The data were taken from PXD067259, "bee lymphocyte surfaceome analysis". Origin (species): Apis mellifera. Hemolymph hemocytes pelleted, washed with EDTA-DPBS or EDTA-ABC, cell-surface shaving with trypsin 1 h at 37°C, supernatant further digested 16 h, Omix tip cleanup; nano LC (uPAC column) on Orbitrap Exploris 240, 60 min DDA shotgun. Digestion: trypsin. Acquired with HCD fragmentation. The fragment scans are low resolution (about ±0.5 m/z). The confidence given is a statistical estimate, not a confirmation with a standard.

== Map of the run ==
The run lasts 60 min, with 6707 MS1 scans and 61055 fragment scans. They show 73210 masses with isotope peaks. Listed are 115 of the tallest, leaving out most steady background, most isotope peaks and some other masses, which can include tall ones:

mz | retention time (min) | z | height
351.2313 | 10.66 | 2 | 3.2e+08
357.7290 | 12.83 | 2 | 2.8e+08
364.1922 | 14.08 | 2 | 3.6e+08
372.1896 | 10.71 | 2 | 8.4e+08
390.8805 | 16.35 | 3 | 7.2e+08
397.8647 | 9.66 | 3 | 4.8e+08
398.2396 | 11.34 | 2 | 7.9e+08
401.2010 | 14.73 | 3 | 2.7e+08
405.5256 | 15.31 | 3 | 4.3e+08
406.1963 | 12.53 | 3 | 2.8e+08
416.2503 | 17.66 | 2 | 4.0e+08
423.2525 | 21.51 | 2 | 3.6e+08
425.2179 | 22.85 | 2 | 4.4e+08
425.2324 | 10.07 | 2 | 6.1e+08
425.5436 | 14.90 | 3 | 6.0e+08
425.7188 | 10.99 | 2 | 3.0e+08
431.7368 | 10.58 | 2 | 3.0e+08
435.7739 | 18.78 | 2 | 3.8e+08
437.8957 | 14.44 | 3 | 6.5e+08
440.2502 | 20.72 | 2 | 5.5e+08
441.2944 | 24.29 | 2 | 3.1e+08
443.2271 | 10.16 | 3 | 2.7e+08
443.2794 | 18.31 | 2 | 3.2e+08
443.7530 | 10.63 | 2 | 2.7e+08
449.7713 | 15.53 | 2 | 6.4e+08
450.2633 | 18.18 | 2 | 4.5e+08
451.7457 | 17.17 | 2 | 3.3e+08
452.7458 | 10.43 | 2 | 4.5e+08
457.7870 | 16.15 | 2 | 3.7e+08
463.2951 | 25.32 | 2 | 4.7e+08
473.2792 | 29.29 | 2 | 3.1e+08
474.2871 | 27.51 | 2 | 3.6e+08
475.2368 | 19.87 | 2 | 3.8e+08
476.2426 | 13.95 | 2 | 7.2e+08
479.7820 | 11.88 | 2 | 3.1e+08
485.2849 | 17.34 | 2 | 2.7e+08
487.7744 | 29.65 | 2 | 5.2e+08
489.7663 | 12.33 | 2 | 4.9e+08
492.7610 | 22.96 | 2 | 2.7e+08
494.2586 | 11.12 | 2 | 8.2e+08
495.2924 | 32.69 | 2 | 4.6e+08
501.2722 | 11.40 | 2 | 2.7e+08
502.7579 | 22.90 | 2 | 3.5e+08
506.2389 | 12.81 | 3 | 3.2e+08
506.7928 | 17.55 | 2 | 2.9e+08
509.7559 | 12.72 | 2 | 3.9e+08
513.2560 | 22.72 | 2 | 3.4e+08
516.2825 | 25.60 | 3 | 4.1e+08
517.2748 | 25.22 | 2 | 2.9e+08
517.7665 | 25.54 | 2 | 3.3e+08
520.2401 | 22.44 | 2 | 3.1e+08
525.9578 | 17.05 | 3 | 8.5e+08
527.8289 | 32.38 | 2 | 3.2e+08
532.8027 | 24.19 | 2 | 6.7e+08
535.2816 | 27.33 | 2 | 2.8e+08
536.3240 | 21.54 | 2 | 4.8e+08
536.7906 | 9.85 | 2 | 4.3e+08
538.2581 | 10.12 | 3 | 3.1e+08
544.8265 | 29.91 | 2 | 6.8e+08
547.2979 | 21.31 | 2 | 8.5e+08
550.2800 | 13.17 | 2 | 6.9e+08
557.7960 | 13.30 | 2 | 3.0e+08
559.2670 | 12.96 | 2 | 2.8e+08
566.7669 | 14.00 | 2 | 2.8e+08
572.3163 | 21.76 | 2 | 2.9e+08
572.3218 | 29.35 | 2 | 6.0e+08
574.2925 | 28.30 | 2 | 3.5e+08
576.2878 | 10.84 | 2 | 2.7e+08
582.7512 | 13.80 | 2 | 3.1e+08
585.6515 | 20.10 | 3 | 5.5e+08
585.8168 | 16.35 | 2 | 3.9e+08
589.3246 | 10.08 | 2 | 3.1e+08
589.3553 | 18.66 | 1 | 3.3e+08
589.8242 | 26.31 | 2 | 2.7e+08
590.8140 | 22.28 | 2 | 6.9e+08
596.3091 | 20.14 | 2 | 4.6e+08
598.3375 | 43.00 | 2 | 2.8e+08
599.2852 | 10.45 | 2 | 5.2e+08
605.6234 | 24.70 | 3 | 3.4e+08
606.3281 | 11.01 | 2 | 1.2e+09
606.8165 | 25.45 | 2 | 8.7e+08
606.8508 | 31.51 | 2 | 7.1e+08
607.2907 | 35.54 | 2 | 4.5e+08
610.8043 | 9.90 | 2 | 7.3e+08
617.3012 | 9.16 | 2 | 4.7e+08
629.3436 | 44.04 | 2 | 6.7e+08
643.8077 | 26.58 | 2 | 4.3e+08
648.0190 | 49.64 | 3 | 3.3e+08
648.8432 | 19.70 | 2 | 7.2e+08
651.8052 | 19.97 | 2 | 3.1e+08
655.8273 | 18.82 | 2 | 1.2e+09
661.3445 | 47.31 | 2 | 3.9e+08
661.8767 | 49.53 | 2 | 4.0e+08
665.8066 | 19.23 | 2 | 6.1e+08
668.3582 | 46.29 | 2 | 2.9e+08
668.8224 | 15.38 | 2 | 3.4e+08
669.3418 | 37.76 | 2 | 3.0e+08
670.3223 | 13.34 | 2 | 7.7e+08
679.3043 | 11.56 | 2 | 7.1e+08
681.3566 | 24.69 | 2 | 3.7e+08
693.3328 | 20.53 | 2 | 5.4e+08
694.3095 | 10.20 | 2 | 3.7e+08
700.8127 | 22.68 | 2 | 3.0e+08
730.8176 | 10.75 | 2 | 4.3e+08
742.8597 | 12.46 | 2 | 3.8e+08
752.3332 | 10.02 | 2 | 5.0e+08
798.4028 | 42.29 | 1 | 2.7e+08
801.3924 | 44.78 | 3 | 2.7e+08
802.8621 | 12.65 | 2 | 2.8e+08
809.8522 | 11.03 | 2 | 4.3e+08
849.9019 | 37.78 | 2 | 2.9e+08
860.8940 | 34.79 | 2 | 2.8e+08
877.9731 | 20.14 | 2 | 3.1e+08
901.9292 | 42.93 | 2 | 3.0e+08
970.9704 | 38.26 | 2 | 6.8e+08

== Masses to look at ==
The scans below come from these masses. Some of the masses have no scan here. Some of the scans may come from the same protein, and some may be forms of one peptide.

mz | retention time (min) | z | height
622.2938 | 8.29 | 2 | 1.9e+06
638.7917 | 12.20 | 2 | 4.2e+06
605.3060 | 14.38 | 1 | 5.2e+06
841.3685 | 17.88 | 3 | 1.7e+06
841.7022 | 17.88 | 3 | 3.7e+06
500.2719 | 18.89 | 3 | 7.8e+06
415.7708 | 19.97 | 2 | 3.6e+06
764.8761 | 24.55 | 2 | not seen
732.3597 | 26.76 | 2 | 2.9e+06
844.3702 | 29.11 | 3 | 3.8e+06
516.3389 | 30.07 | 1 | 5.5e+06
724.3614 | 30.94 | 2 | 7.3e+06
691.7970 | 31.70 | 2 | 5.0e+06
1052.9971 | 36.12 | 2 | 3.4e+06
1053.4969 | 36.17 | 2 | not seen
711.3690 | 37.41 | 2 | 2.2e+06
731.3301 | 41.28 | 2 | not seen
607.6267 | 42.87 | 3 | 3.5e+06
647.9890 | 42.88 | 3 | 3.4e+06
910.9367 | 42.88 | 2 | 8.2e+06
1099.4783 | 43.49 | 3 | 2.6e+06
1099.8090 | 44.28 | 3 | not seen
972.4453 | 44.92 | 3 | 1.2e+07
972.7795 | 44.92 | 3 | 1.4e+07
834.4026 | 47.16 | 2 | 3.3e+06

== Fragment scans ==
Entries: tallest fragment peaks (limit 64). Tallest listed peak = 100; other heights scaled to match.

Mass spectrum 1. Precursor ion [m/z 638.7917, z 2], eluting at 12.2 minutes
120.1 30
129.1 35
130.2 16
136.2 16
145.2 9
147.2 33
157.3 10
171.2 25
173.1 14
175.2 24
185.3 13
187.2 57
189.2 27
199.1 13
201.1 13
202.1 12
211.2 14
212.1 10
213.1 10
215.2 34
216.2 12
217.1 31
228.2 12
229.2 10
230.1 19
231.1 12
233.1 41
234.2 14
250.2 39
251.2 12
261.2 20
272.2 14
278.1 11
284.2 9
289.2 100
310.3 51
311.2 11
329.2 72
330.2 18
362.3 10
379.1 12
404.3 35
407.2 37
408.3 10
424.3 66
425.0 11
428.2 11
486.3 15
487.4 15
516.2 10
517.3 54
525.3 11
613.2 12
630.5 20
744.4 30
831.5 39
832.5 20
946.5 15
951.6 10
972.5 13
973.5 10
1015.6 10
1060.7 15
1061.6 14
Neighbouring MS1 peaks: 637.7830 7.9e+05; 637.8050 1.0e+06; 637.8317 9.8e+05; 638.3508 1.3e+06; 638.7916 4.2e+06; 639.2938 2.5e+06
Best match: TDNDSNILDNR, probability 99%
Source protein: Titin (LOC724192, A0A7M7FXL2)
Fragment ions:
mz,ion
175.2,y1
289.2,y2
404.3,y3
517.3,y4
744.4,y6
831.5,y7
946.5,y8
1060.7,y9
217.1,b2
157.3,y1-H2O
272.2,y2-NH3
199.1,b2-H2O
428.2,b4-H2O
516.2,b5-NH3
189.2,a2
832.5,y7 iso1

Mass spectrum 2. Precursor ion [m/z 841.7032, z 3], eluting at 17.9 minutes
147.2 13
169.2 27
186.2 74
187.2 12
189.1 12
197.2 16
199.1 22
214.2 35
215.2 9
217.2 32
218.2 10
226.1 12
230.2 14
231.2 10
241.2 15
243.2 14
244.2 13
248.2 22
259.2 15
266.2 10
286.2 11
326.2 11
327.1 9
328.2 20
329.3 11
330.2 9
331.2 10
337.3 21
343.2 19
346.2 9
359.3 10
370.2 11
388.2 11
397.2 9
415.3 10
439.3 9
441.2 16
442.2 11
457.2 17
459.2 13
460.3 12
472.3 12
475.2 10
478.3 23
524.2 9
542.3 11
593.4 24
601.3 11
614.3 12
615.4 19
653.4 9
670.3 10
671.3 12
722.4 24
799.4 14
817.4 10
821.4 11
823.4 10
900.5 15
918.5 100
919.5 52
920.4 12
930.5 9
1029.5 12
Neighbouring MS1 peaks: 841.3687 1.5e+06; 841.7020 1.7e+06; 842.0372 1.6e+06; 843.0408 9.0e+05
Best match: NVEEESEISESENQPVEDTETK via the M+1 peak, probability 99%
Source protein: Titin (LOC724192, A0A7M7FXL2)
Fragment ions:
mz,ion
147.2,y1
248.2,y2
189.1,y3++
478.3,y4
593.4,y5
722.4,y6
821.4,y7
918.5,y8
214.2,b2
343.2,b3
472.3,b4
601.3,b5
817.4,b7
930.5,b8
230.2,y2-H2O
359.3,y3-H2O
900.5,y8-H2O
1029.5,y9-NH3
197.2,b2-NH3
326.2,b3-NH3
670.3,b6-H2O
671.3,b6-NH3
799.4,b7-H2O
186.2,a2
919.5,y8 iso1

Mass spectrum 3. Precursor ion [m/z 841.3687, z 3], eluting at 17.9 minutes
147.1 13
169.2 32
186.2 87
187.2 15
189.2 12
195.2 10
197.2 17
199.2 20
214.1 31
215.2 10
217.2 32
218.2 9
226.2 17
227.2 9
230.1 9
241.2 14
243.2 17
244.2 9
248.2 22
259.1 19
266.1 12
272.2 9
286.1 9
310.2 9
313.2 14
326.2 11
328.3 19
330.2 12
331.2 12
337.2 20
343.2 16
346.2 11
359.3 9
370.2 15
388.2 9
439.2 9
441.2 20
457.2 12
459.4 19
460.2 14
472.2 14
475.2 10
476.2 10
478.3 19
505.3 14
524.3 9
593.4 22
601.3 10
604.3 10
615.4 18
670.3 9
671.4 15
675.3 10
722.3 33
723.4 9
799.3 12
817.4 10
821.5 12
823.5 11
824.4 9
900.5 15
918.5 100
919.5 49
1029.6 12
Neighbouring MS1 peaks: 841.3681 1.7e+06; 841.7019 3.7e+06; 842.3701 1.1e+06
Best match: NVEEESEISESENQPVEDTETK, probability 99%
Source protein: Titin (LOC724192, A0A7M7FXL2)
Fragment ions:
mz,ion
147.1,y1
248.2,y2
189.2,y3++
478.3,y4
593.4,y5
722.3,y6
821.5,y7
918.5,y8
214.1,b2
343.2,b3
472.2,b4
601.3,b5
817.4,b7
230.1,y2-H2O
359.3,y3-H2O
900.5,y8-H2O
326.2,b3-NH3
670.3,b6-H2O
799.3,b7-H2O
186.2,a2
723.4,y6 iso1
919.5,y8 iso1

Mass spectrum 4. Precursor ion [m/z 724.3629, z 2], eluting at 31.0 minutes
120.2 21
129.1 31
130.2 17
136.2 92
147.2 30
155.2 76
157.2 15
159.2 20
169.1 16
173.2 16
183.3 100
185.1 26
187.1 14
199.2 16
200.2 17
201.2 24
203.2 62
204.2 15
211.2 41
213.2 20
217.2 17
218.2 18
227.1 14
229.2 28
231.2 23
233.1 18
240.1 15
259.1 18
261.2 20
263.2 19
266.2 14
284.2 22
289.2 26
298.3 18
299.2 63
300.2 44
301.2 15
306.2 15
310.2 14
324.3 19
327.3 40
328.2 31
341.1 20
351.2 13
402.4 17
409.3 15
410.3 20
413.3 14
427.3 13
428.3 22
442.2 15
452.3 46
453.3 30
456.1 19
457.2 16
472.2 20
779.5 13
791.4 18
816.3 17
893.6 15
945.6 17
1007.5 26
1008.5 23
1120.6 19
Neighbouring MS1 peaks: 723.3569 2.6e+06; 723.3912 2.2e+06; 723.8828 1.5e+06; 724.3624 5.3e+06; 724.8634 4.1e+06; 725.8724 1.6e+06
Best match: VMPLSEEEMIAAK, probability 99%
Source protein: NADH dehydrogenase [ubiquinone] 1 beta subcomplex subunit 7 (LOC724827, A0A7M7G7M5)
Fragment ions:
mz,ion
147.2,y1
218.2,y2
289.2,y3
402.4,y4
791.4,y7
1007.5,y9
1120.6,y10
231.2,b2
129.1,y1-H2O
200.2,y2-H2O
201.2,y2-NH3
213.2,b2-H2O
310.2,b3-H2O
203.2,a2
413.3,a4

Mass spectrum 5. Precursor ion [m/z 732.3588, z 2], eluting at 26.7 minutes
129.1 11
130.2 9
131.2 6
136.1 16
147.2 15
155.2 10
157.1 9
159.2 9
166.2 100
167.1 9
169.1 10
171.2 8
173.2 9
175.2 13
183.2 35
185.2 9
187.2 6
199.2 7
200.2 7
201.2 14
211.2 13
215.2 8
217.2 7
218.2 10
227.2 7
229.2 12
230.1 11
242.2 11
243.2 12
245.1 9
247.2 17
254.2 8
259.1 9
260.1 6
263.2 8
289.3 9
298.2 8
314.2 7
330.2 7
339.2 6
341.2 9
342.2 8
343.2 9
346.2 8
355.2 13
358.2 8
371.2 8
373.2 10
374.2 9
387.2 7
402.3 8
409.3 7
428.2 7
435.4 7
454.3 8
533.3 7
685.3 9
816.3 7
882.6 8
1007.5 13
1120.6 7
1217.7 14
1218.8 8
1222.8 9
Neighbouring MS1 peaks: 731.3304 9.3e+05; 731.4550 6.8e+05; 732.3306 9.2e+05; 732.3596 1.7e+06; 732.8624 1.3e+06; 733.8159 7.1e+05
Relative to scan 4, the neutral mass is about 15.99 Da heavier. The peaks in common include that scan's y1, y2, y3, y4, y9 and y10. Moved by the same mass: that scan's b2 to 247.2.
Best match: VM(+15.99)PLSEEEMIAAK, probability 99%
Source protein: NADH dehydrogenase [ubiquinone] 1 beta subcomplex subunit 7 (LOC724827, A0A7M7G7M5)
Fragment ions:
mz,ion
147.2,y1
218.2,y2
289.3,y3
402.3,y4
533.3,y5
1007.5,y9
1120.6,y10
1217.7,y11
247.2,b2
129.1,y1-H2O
200.2,y2-H2O
201.2,y2-NH3
229.2,b2-H2O
1218.8,y11 iso1

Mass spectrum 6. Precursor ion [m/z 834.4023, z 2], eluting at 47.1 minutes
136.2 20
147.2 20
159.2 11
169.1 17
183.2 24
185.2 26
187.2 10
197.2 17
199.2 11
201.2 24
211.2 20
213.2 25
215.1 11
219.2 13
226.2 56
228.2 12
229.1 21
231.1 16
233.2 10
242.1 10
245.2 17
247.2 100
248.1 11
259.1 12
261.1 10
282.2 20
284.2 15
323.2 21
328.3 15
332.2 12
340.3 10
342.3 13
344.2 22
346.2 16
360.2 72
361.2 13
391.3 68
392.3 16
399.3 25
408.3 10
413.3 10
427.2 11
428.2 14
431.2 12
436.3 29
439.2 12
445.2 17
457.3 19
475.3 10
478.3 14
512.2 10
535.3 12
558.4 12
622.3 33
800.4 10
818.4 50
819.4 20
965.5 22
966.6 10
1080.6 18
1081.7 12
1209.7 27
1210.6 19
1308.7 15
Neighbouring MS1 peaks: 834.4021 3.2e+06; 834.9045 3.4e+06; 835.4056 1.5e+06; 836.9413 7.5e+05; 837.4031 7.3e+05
Best match: MDLVEDFPVSGSPFK, probability 99%
Source protein: Titin (LOC724192, A0A7M7FXL2)
Fragment ions:
mz,ion
147.2,y1
391.3,y3
478.3,y4
535.3,y5
622.3,y6
818.4,y8
965.5,y9
1080.6,y10
1209.7,y11
1308.7,y12
247.2,b2
360.2,b3
229.1,b2-H2O
342.3,b3-H2O
219.2,a2
332.2,a3
431.2,a4
361.2,b3 iso1
392.3,y3 iso1
819.4,y8 iso1
966.6,y9 iso1
1081.7,y10 iso1
1210.6,y11 iso1

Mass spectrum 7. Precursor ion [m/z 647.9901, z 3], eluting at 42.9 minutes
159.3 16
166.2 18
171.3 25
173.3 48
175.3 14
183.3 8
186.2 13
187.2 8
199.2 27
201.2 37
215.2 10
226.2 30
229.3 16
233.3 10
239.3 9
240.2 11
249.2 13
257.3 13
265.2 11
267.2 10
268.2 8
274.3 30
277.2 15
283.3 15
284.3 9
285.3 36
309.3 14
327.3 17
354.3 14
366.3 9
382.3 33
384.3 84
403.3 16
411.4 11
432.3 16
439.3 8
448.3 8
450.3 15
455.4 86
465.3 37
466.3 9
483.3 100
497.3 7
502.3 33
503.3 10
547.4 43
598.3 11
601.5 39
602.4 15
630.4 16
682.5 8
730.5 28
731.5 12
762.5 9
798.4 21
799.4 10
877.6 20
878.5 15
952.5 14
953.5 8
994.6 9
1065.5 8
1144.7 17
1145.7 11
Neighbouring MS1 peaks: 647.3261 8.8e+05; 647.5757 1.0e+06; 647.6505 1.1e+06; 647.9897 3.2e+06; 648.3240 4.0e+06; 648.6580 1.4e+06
Best match: SLDDEHTPGIFEVVEVR, probability 99%
Source protein: Glycosylated lysosomal membrane protein (LOC726213, A0A7M7FZX0)
Fragment ions:
mz,ion
175.3,y1
274.3,y2
403.3,y3
502.3,y4
601.5,y5
730.5,y6
877.6,y7
1144.7,y10
201.2,b2
798.4,b7
448.3,b8++
952.5,b9
1065.5,b10
257.3,y2-NH3
183.3,b2-H2O
173.3,a2
503.3,y4 iso1
602.4,y5 iso1
731.5,y6 iso1
799.4,b7 iso1
878.5,y7 iso1
953.5,b9 iso1
1145.7,y10 iso1

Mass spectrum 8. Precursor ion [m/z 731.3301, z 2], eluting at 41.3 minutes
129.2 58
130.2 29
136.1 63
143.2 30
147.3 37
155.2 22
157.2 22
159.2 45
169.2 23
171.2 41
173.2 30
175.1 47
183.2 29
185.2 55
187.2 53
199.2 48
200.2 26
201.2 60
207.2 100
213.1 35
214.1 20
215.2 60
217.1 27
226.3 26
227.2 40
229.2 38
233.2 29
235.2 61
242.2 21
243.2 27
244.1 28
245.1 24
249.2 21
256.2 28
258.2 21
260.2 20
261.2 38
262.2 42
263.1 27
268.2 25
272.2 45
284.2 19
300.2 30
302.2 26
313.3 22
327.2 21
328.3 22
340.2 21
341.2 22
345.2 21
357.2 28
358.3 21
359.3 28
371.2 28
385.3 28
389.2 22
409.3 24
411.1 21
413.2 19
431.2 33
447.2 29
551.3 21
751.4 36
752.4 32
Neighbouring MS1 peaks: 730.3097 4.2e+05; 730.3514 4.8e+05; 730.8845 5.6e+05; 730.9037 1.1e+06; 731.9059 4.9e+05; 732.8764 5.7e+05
Best match: SFTPSDFEAAFDK, probability 80%
Source protein: Titin (LOC724192, A0A7M7FXL2), if the peptide is right
Fragment ions:
mz,ion
147.3,y1
262.2,y2
409.3,y3
551.3,y5
235.2,b2
129.2,y1-H2O
217.1,b2-H2O
207.2,a2

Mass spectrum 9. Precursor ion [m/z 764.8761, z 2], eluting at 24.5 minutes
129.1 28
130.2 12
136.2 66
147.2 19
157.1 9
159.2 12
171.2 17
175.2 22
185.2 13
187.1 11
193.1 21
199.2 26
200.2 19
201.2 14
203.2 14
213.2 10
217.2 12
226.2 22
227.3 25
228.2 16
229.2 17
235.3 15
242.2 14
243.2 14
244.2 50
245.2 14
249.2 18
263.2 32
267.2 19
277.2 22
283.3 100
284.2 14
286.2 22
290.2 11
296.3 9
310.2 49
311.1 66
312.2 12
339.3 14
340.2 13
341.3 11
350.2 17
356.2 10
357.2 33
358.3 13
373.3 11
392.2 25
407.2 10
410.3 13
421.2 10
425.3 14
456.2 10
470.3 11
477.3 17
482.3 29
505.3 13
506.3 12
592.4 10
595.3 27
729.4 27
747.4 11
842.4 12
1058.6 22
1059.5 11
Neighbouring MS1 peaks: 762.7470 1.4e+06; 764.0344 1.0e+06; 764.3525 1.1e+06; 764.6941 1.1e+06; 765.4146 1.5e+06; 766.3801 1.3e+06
Best match: ENLLSEIHDTNSR via the M+1 peak, probability 90%
Fragment ions:
mz,ion
175.2,y1
477.3,y4
592.4,y5
729.4,y6
842.4,y7
1058.6,y9
244.2,b2
357.2,b3
470.3,b4
157.1,y1-H2O
226.2,b2-H2O
339.3,b3-H2O
1059.5,y9 iso1

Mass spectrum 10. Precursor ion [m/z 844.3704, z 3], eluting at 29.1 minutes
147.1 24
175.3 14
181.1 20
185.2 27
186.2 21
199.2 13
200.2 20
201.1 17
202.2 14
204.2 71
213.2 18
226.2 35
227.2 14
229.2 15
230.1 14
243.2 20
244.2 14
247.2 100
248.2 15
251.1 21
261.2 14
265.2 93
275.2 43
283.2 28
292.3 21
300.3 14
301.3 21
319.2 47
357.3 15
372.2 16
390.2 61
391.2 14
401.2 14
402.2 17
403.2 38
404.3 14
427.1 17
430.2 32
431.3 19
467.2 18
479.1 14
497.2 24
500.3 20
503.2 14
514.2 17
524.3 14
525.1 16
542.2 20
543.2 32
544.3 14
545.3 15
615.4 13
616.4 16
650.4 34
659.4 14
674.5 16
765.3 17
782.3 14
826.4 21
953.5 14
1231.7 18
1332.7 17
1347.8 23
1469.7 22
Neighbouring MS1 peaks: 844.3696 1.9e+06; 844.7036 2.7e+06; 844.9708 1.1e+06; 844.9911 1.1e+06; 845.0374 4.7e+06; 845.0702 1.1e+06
Best match: EYQNGDNLQHTDYSTDFLADGK, probability 99%
Source protein: Titin (LOC724192, A0A7M7FXL2)
Fragment ions:
mz,ion
147.1,y1
204.2,y2
319.2,y3
390.2,y4
503.2,y5
650.4,y6
765.3,y7
953.5,y9
616.4,y11++
1332.7,y12
1469.7,y13
301.3,y3-H2O
372.2,y4-H2O
275.2,b2-H2O
403.2,b3-H2O
265.2,a2
391.2,y4 iso1
404.3,b3-H2O iso1

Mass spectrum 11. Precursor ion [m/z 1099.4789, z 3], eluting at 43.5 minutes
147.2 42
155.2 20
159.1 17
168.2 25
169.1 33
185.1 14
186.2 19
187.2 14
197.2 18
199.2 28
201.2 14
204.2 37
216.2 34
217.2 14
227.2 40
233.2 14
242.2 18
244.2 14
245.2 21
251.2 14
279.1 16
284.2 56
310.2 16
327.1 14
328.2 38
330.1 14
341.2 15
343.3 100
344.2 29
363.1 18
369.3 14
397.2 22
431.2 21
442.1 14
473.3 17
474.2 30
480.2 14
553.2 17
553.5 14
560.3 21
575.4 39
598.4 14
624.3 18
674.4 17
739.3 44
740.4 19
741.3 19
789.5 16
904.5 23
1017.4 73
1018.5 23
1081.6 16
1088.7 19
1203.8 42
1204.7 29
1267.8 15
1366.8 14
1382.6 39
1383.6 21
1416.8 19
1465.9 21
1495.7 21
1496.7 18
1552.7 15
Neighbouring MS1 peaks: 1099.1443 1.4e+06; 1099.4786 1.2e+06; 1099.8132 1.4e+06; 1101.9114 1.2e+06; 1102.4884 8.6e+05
Best match: HENGDADYDYSDLGPETNVDAIDDVTMPVK via the M+1 peak, probability 99%
Source protein: Titin (LOC724192, A0A7M7FXL2)
Fragment ions:
mz,ion
147.2,y1
343.3,y3
474.2,y4
575.4,y5
674.4,y6
789.5,y7
904.5,y8
1088.7,y10
1203.8,y11
1416.8,y13
553.2,b5
624.3,b6
739.3,b7
1382.6,b12
1495.7,b13
1552.7,b14
363.1,b3-H2O
1017.4,b9 or y9
740.4,b7 iso1
1204.7,y11 iso1
1383.6,b12 iso1
1496.7,b13 iso1

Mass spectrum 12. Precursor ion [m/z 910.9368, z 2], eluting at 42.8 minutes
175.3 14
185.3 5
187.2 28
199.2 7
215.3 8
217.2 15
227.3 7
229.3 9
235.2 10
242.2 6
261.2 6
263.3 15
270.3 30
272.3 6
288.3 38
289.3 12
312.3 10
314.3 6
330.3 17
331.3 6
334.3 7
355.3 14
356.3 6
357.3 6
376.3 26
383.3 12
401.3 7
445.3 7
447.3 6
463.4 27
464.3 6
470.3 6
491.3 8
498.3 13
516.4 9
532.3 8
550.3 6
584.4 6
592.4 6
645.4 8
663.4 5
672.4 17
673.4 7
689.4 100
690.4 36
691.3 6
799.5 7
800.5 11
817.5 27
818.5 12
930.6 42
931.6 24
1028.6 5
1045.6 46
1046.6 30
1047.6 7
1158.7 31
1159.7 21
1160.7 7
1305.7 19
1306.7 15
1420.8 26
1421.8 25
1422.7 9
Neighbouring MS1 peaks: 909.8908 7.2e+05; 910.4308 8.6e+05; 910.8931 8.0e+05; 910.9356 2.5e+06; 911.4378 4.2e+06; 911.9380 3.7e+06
Best match: ADTIDFLDLQPESSNR, probability 99%
Source protein: Titin (LOC724192, A0A7M7FXL2)
Fragment ions:
mz,ion
175.3,y1
289.3,y2
376.3,y3
463.4,y4
592.4,y5
689.4,y6
817.5,y7
930.6,y8
1045.6,y9
1158.7,y10
1305.7,y11
1420.8,y12
187.2,b2
288.3,b3
401.3,b4
516.4,b5
663.4,b6
272.3,y2-NH3
445.3,y4-H2O
672.4,y6-NH3
799.5,y7-H2O
800.5,y7-NH3
1028.6,y9-NH3
270.3,b3-H2O
383.3,b4-H2O
498.3,b5-H2O
645.4,b6-H2O
464.3,y4 iso1
673.4,y6-NH3 iso1
690.4,y6 iso1
818.5,y7 iso1
931.6,y8 iso1
1046.6,y9 iso1
1159.7,y10 iso1
1306.7,y11 iso1
1421.8,y12 iso1

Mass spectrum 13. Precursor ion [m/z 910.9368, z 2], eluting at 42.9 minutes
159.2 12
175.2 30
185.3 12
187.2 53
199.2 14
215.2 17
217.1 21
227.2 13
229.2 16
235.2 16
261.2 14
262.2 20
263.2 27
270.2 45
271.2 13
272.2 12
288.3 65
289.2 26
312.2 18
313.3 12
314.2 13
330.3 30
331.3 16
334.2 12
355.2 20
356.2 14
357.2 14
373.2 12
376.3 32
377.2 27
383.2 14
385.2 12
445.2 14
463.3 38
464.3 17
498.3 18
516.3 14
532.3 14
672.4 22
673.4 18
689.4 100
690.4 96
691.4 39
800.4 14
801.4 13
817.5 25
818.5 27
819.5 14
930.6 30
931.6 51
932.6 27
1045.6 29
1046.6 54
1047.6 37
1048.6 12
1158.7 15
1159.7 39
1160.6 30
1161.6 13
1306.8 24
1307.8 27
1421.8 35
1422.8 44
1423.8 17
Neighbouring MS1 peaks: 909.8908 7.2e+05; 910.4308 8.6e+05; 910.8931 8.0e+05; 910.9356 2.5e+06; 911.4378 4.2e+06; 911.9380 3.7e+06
The same precursor as scan 12 and at about the same time. Recurring here: scan 12's y2, y3, y4, y6, y7, y8, y9 and y10.
Best match: ADTIDFLDLQPESSNR, probability 99%
Source protein: Titin (LOC724192, A0A7M7FXL2)
Fragment ions:
mz,ion
175.2,y1
289.2,y2
376.3,y3
463.3,y4
689.4,y6
817.5,y7
930.6,y8
1045.6,y9
1158.7,y10
187.2,b2
288.3,b3
516.3,b5
445.2,y4-H2O
672.4,y6-NH3
800.4,y7-NH3
270.2,b3-H2O
383.2,b4-H2O
498.3,b5-H2O
159.2,a2
373.2,a4

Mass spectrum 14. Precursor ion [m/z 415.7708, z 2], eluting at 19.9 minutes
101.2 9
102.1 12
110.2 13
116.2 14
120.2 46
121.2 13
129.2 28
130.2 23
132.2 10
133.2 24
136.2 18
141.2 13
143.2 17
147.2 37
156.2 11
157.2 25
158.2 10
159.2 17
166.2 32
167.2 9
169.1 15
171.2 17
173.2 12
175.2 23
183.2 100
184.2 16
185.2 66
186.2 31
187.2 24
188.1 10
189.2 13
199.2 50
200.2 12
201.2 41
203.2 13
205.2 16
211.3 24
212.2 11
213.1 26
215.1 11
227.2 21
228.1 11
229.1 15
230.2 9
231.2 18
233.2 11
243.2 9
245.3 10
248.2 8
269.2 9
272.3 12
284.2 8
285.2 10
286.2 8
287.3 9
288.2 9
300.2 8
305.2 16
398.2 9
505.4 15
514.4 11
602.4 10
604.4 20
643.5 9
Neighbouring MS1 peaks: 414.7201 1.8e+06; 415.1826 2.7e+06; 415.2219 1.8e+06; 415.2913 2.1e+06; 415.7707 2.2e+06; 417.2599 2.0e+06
Best match: IIVSLGTK, probability 85%
Source protein: Glycosylated lysosomal membrane protein (LOC726213, A0A7M7FZX0)
Fragment ions:
mz,ion
147.2,y1
248.2,y2
305.2,y3
505.4,y5
604.4,y6
227.2,b2
199.2,a2

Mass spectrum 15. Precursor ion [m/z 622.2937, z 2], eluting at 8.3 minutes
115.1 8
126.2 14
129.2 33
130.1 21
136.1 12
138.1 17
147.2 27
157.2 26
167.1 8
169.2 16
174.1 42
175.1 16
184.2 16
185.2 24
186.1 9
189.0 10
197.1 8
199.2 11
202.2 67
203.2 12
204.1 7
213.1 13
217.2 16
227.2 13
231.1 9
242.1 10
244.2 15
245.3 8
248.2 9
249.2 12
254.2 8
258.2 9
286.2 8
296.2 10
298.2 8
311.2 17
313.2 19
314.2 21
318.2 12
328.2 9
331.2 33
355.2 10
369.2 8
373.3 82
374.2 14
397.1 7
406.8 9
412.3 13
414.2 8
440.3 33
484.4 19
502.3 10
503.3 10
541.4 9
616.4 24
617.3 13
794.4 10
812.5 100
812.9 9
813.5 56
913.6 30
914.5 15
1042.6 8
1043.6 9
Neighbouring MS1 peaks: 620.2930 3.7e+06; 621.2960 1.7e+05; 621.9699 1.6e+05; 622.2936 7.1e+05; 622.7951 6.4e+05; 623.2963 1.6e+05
Best match: SETNPVNEPEK, probability 98%
Source protein: Titin (LOC724192, A0A7M7FXL2)
Fragment ions:
mz,ion
147.2,y1
373.3,y3
502.3,y4
616.4,y5
812.5,y7
406.8,y7++
217.2,b2
318.2,b3
129.2,y1-H2O
258.2,y2-H2O
794.4,y7-H2O
199.2,b2-H2O
414.2,b4-H2O
374.2,y3 iso1
617.3,y5 iso1

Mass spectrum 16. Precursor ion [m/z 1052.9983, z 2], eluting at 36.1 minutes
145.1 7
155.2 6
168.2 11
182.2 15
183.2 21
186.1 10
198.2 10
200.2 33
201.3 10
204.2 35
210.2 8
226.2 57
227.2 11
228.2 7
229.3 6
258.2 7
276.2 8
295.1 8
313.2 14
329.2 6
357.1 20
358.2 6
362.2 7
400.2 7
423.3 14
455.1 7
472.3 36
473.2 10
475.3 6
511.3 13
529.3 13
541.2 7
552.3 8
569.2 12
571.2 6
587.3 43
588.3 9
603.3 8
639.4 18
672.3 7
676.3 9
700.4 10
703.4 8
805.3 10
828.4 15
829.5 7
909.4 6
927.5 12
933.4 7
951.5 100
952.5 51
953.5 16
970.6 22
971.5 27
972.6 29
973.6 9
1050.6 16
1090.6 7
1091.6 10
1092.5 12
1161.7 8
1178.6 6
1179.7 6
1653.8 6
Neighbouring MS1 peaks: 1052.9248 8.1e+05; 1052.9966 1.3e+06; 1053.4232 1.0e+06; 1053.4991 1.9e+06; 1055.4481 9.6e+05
Best match: QVPQMDDIQVPSQSEFEK, probability 99%
Source protein: Titin (LOC724192, A0A7M7FXL2)
Fragment ions:
mz,ion
276.2,y2
423.3,y3
552.3,y4
639.4,y5
951.5,y8
1050.6,y9
1178.6,y10
228.2,b2
927.5,b8
258.2,y2-H2O
933.4,y8-H2O
1161.7,y10-NH3
210.2,b2-H2O
909.4,b8-H2O
200.2,a2
952.5,y8 iso1

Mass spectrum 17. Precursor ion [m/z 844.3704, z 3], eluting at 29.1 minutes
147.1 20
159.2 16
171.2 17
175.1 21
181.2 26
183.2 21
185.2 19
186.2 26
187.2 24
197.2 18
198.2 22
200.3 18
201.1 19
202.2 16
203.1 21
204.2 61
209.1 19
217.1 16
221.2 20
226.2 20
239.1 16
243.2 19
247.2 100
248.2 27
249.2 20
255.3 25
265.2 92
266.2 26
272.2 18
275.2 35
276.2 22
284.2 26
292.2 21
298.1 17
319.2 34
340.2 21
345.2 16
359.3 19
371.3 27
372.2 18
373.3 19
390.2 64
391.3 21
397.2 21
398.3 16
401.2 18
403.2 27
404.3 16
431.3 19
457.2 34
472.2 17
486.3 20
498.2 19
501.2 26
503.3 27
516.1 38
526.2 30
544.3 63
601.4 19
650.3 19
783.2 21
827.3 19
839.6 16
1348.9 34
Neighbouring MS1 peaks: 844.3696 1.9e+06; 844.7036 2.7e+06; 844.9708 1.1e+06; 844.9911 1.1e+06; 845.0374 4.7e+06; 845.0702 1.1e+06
The same precursor as scan 10 and at about the same time. Shared peaks include scan 10's y1, y2, y3, y4, y5 and y6.
Best match: EYQNGDNLQHTDYSTDFLADGK, probability 90%
Source protein: Titin (LOC724192, A0A7M7FXL2)
Fragment ions:
mz,ion
147.1,y1
204.2,y2
319.2,y3
390.2,y4
503.3,y5
650.3,y6
186.2,y2-H2O
373.3,y4-NH3
486.3,y5-NH3
275.2,b2-H2O
403.2,b3-H2O
265.2,a2
391.3,y4 iso1

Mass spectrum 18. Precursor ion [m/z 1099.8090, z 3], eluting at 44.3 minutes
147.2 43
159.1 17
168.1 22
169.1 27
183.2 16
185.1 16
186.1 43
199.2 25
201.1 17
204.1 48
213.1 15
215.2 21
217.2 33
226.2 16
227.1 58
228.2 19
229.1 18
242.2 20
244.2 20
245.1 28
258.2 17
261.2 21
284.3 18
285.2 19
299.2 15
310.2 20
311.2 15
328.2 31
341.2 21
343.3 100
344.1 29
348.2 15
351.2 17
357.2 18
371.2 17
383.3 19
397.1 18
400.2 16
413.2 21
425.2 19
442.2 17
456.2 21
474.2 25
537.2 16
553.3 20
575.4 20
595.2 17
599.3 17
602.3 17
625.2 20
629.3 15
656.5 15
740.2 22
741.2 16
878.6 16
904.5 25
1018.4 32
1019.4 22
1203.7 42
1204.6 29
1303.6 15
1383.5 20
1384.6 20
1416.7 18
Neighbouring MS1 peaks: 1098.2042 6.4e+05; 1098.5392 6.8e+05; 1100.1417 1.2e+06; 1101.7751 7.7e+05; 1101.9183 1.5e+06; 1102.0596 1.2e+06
Best match: HEN(+0.98)GDADYDYSDLGPETNVDAIDDVTMPVK via the M+1 peak, probability 70%
Source protein: Titin (LOC724192, A0A7M7FXL2), if the peptide is right
Fragment ions:
mz,ion
147.2,y1
343.3,y3
474.2,y4
575.4,y5
904.5,y8
1203.7,y11
602.3,y11++
1416.7,y13
625.2,b6
740.2,b7
1018.4,b9
1383.5,b12
537.2,b5-NH3
1019.4,b9 iso1
1204.6,y11 iso1
1384.6,b12 iso1

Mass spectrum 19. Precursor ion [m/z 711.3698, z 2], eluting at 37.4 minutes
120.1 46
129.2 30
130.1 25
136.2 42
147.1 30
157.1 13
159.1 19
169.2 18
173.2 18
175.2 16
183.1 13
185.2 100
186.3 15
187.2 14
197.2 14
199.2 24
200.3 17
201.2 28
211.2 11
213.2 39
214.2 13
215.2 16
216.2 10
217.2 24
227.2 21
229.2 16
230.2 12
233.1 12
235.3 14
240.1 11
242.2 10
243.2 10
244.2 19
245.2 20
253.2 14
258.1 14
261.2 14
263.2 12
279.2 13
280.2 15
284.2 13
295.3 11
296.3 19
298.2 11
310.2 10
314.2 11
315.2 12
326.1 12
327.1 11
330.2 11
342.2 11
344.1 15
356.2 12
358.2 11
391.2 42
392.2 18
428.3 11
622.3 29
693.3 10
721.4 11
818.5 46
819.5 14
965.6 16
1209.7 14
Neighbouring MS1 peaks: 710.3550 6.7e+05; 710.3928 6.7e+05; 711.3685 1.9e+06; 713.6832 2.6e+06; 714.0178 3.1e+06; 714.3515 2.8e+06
Compared with scan 6, this peptide measures about 246.06 Da lighter. The peaks in common include that scan's y1, y3, y6, y8, y9 and y11.
Best match: LVEDFPVSGSPFK, probability 99%
Source protein: Titin (LOC724192, A0A7M7FXL2)
Fragment ions:
mz,ion
147.1,y1
391.2,y3
622.3,y6
721.4,y7
818.5,y8
965.6,y9
1209.7,y11
213.2,b2
342.2,b3
129.2,y1-H2O
185.2,a2
314.2,a3
120.1,imm(F)
819.5,y8 iso1

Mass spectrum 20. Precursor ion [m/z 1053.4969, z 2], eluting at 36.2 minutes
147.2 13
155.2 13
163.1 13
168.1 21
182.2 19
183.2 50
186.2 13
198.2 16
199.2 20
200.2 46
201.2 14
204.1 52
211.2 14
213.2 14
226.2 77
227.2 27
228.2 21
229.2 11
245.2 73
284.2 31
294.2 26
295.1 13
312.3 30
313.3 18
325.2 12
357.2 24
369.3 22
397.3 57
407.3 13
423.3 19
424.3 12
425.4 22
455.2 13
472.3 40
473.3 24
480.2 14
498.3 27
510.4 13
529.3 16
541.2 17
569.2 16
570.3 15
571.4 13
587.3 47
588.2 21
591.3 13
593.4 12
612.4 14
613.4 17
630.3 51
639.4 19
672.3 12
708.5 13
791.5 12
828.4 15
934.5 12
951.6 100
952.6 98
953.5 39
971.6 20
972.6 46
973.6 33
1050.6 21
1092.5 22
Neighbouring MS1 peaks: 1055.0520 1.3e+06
Best match: QVPQMDDIQVPSQSEFEK via the M+1 peak, probability 65%
Source protein: Titin (LOC724192, A0A7M7FXL2), if the peptide is right
Fragment ions:
mz,ion
147.2,y1
423.3,y3
639.4,y5
951.6,y8
1050.6,y9
325.2,b3
934.5,y8-NH3
211.2,b2-NH3
200.2,a2
425.4,a4

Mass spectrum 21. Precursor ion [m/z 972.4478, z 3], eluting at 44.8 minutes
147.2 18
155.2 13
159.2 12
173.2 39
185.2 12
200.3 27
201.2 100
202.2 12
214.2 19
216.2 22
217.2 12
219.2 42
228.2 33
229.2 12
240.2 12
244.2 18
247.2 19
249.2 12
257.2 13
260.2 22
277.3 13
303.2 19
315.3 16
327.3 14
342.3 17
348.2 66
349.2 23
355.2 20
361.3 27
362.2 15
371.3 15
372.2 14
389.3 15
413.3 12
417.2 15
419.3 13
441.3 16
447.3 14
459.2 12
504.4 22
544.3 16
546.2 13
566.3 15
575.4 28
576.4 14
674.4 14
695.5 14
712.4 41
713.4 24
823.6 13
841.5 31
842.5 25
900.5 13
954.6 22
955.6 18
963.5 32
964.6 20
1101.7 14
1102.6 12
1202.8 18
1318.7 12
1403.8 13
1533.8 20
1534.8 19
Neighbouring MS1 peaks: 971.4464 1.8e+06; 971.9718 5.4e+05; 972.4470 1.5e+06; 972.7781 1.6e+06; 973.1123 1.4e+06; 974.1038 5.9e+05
Best match: AEFVNLSSQQDYSEDTFIEHADELK, probability 99%
Source protein: Titin (LOC724192, A0A7M7FXL2)
Fragment ions:
mz,ion
147.2,y1
260.2,y2
389.3,y3
504.4,y4
575.4,y5
712.4,y6
841.5,y7
954.6,y8
1101.7,y9
1202.8,y10
1533.8,y13
566.3,y14+++
201.2,b2
348.2,b3
447.3,b4
674.4,b6
371.3,y3-H2O
544.3,b5-NH3
173.2,a2
419.3,a4
713.4,y6 iso1
1534.8,y13 iso1

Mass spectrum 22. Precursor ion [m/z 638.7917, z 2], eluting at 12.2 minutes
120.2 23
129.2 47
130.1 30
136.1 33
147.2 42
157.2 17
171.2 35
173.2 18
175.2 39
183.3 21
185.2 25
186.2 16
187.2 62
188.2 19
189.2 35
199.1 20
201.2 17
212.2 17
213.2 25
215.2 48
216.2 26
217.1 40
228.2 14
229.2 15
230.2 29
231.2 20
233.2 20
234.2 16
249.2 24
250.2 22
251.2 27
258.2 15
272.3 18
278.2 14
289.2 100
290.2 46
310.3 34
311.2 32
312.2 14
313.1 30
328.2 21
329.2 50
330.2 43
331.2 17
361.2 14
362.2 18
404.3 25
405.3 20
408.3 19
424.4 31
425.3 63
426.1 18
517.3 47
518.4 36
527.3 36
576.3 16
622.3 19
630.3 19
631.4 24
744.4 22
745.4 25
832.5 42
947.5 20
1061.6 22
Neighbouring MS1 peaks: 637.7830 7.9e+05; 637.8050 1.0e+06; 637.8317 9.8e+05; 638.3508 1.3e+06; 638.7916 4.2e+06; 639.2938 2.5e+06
Same precursor as scan 1 and at about the same time. The peaks in common include that scan's b2, y1, y2, y3, y4 and y6.
Best match: TDNDSNILDNR, probability 99%
Source protein: Titin (LOC724192, A0A7M7FXL2)
Fragment ions:
mz,ion
175.2,y1
289.2,y2
404.3,y3
517.3,y4
744.4,y6
217.1,b2
157.2,y1-H2O
272.3,y2-NH3
199.1,b2-H2O
313.1,b3-H2O
189.2,a2

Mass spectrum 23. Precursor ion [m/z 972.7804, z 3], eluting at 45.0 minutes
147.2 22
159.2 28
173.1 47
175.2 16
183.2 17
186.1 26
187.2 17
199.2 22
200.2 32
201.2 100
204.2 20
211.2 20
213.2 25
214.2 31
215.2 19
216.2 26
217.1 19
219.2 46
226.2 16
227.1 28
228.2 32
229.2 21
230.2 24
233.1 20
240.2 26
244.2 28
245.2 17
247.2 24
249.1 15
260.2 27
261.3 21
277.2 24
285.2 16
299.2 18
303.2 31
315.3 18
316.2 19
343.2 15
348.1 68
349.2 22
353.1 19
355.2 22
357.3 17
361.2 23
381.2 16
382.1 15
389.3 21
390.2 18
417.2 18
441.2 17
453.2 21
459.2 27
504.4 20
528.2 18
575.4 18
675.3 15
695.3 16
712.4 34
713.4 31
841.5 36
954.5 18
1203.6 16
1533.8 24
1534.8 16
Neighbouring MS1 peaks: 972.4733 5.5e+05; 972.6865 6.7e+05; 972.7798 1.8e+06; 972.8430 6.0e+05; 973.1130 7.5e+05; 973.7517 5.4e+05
Best match: AEFVNLSSQQDYSEDTFIEHADELK via the M+1 peak, probability 90%
Source protein: Titin (LOC724192, A0A7M7FXL2)
Fragment ions:
mz,ion
147.2,y1
260.2,y2
389.3,y3
504.4,y4
575.4,y5
712.4,y6
841.5,y7
954.5,y8
1533.8,y13
201.2,b2
348.1,b3
183.2,b2-H2O
173.1,a2
1534.8,y13 iso1

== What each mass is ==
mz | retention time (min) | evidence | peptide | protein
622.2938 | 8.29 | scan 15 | SETNPVNEPEK | Titin (A0A7M7FXL2)
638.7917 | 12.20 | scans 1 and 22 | TDNDSNILDNR | Titin (A0A7M7FXL2)
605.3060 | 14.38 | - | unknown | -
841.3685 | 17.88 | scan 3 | NVEEESEISESENQPVEDTETK | Titin (A0A7M7FXL2)
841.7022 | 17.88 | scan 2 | NVEEESEISESENQPVEDTETK via the M+1 peak | Titin (A0A7M7FXL2)
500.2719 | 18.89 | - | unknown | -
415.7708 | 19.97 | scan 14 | IIVSLGTK | Glycosylated lysosomal membrane protein (A0A7M7FZX0)
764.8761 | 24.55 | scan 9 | ENLLSEIHDTNSR via the M+1 peak | -
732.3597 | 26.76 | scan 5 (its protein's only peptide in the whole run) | VM(+15.99)PLSEEEMIAAK | NADH dehydrogenase [ubiquinone] 1 beta subcomplex subunit 7 (A0A7M7G7M5) (rests on one peptide)
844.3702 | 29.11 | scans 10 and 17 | EYQNGDNLQHTDYSTDFLADGK | Titin (A0A7M7FXL2)
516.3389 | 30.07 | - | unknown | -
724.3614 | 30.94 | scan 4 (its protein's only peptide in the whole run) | VMPLSEEEMIAAK | NADH dehydrogenase [ubiquinone] 1 beta subcomplex subunit 7 (A0A7M7G7M5) (rests on one peptide)
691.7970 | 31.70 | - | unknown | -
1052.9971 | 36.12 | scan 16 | QVPQMDDIQVPSQSEFEK | Titin (A0A7M7FXL2)
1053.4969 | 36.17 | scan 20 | QVPQMDDIQVPSQSEFEK via the M+1 peak (uncertain) | Titin (A0A7M7FXL2), if the peptide is right
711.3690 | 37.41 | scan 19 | LVEDFPVSGSPFK | Titin (A0A7M7FXL2)
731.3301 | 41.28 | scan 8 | SFTPSDFEAAFDK (uncertain) | Titin (A0A7M7FXL2), if the peptide is right
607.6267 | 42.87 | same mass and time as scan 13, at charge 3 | ADTIDFLDLQPESSNR | Titin (A0A7M7FXL2)
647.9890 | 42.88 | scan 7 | SLDDEHTPGIFEVVEVR | Glycosylated lysosomal membrane protein (A0A7M7FZX0)
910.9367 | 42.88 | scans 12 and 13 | ADTIDFLDLQPESSNR | Titin (A0A7M7FXL2)
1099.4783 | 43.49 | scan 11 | HENGDADYDYSDLGPETNVDAIDDVTMPVK via the M+1 peak | Titin (A0A7M7FXL2)
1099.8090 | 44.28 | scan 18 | HEN(+0.98)GDADYDYSDLGPETNVDAIDDVTMPVK via the M+1 peak (uncertain) | Titin (A0A7M7FXL2), if the peptide is right
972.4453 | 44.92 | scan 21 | AEFVNLSSQQDYSEDTFIEHADELK | Titin (A0A7M7FXL2)
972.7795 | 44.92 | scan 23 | AEFVNLSSQQDYSEDTFIEHADELK via the M+1 peak | Titin (A0A7M7FXL2)
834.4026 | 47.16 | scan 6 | MDLVEDFPVSGSPFK | Titin (A0A7M7FXL2)

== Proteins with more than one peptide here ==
- Scans 1, 2, 3, 6, 10, 11, 12, 13, 15, 16, 17, 19, 21, 22 and 23: 10 peptides of Titin (LOC724192, A0A7M7FXL2). These scans cover residues 470-499, 518-528, 702-712, 715-736, 813-845, 860-881 and 1029-1069 of its 1989 residues. Scans 8, 18 and 20 may belong here too.
- Scans 7 and 14: 2 peptides of Glycosylated lysosomal membrane protein (LOC726213, A0A7M7FZX0). These scans cover residues 244-260 and 333-340 of its 409 residues.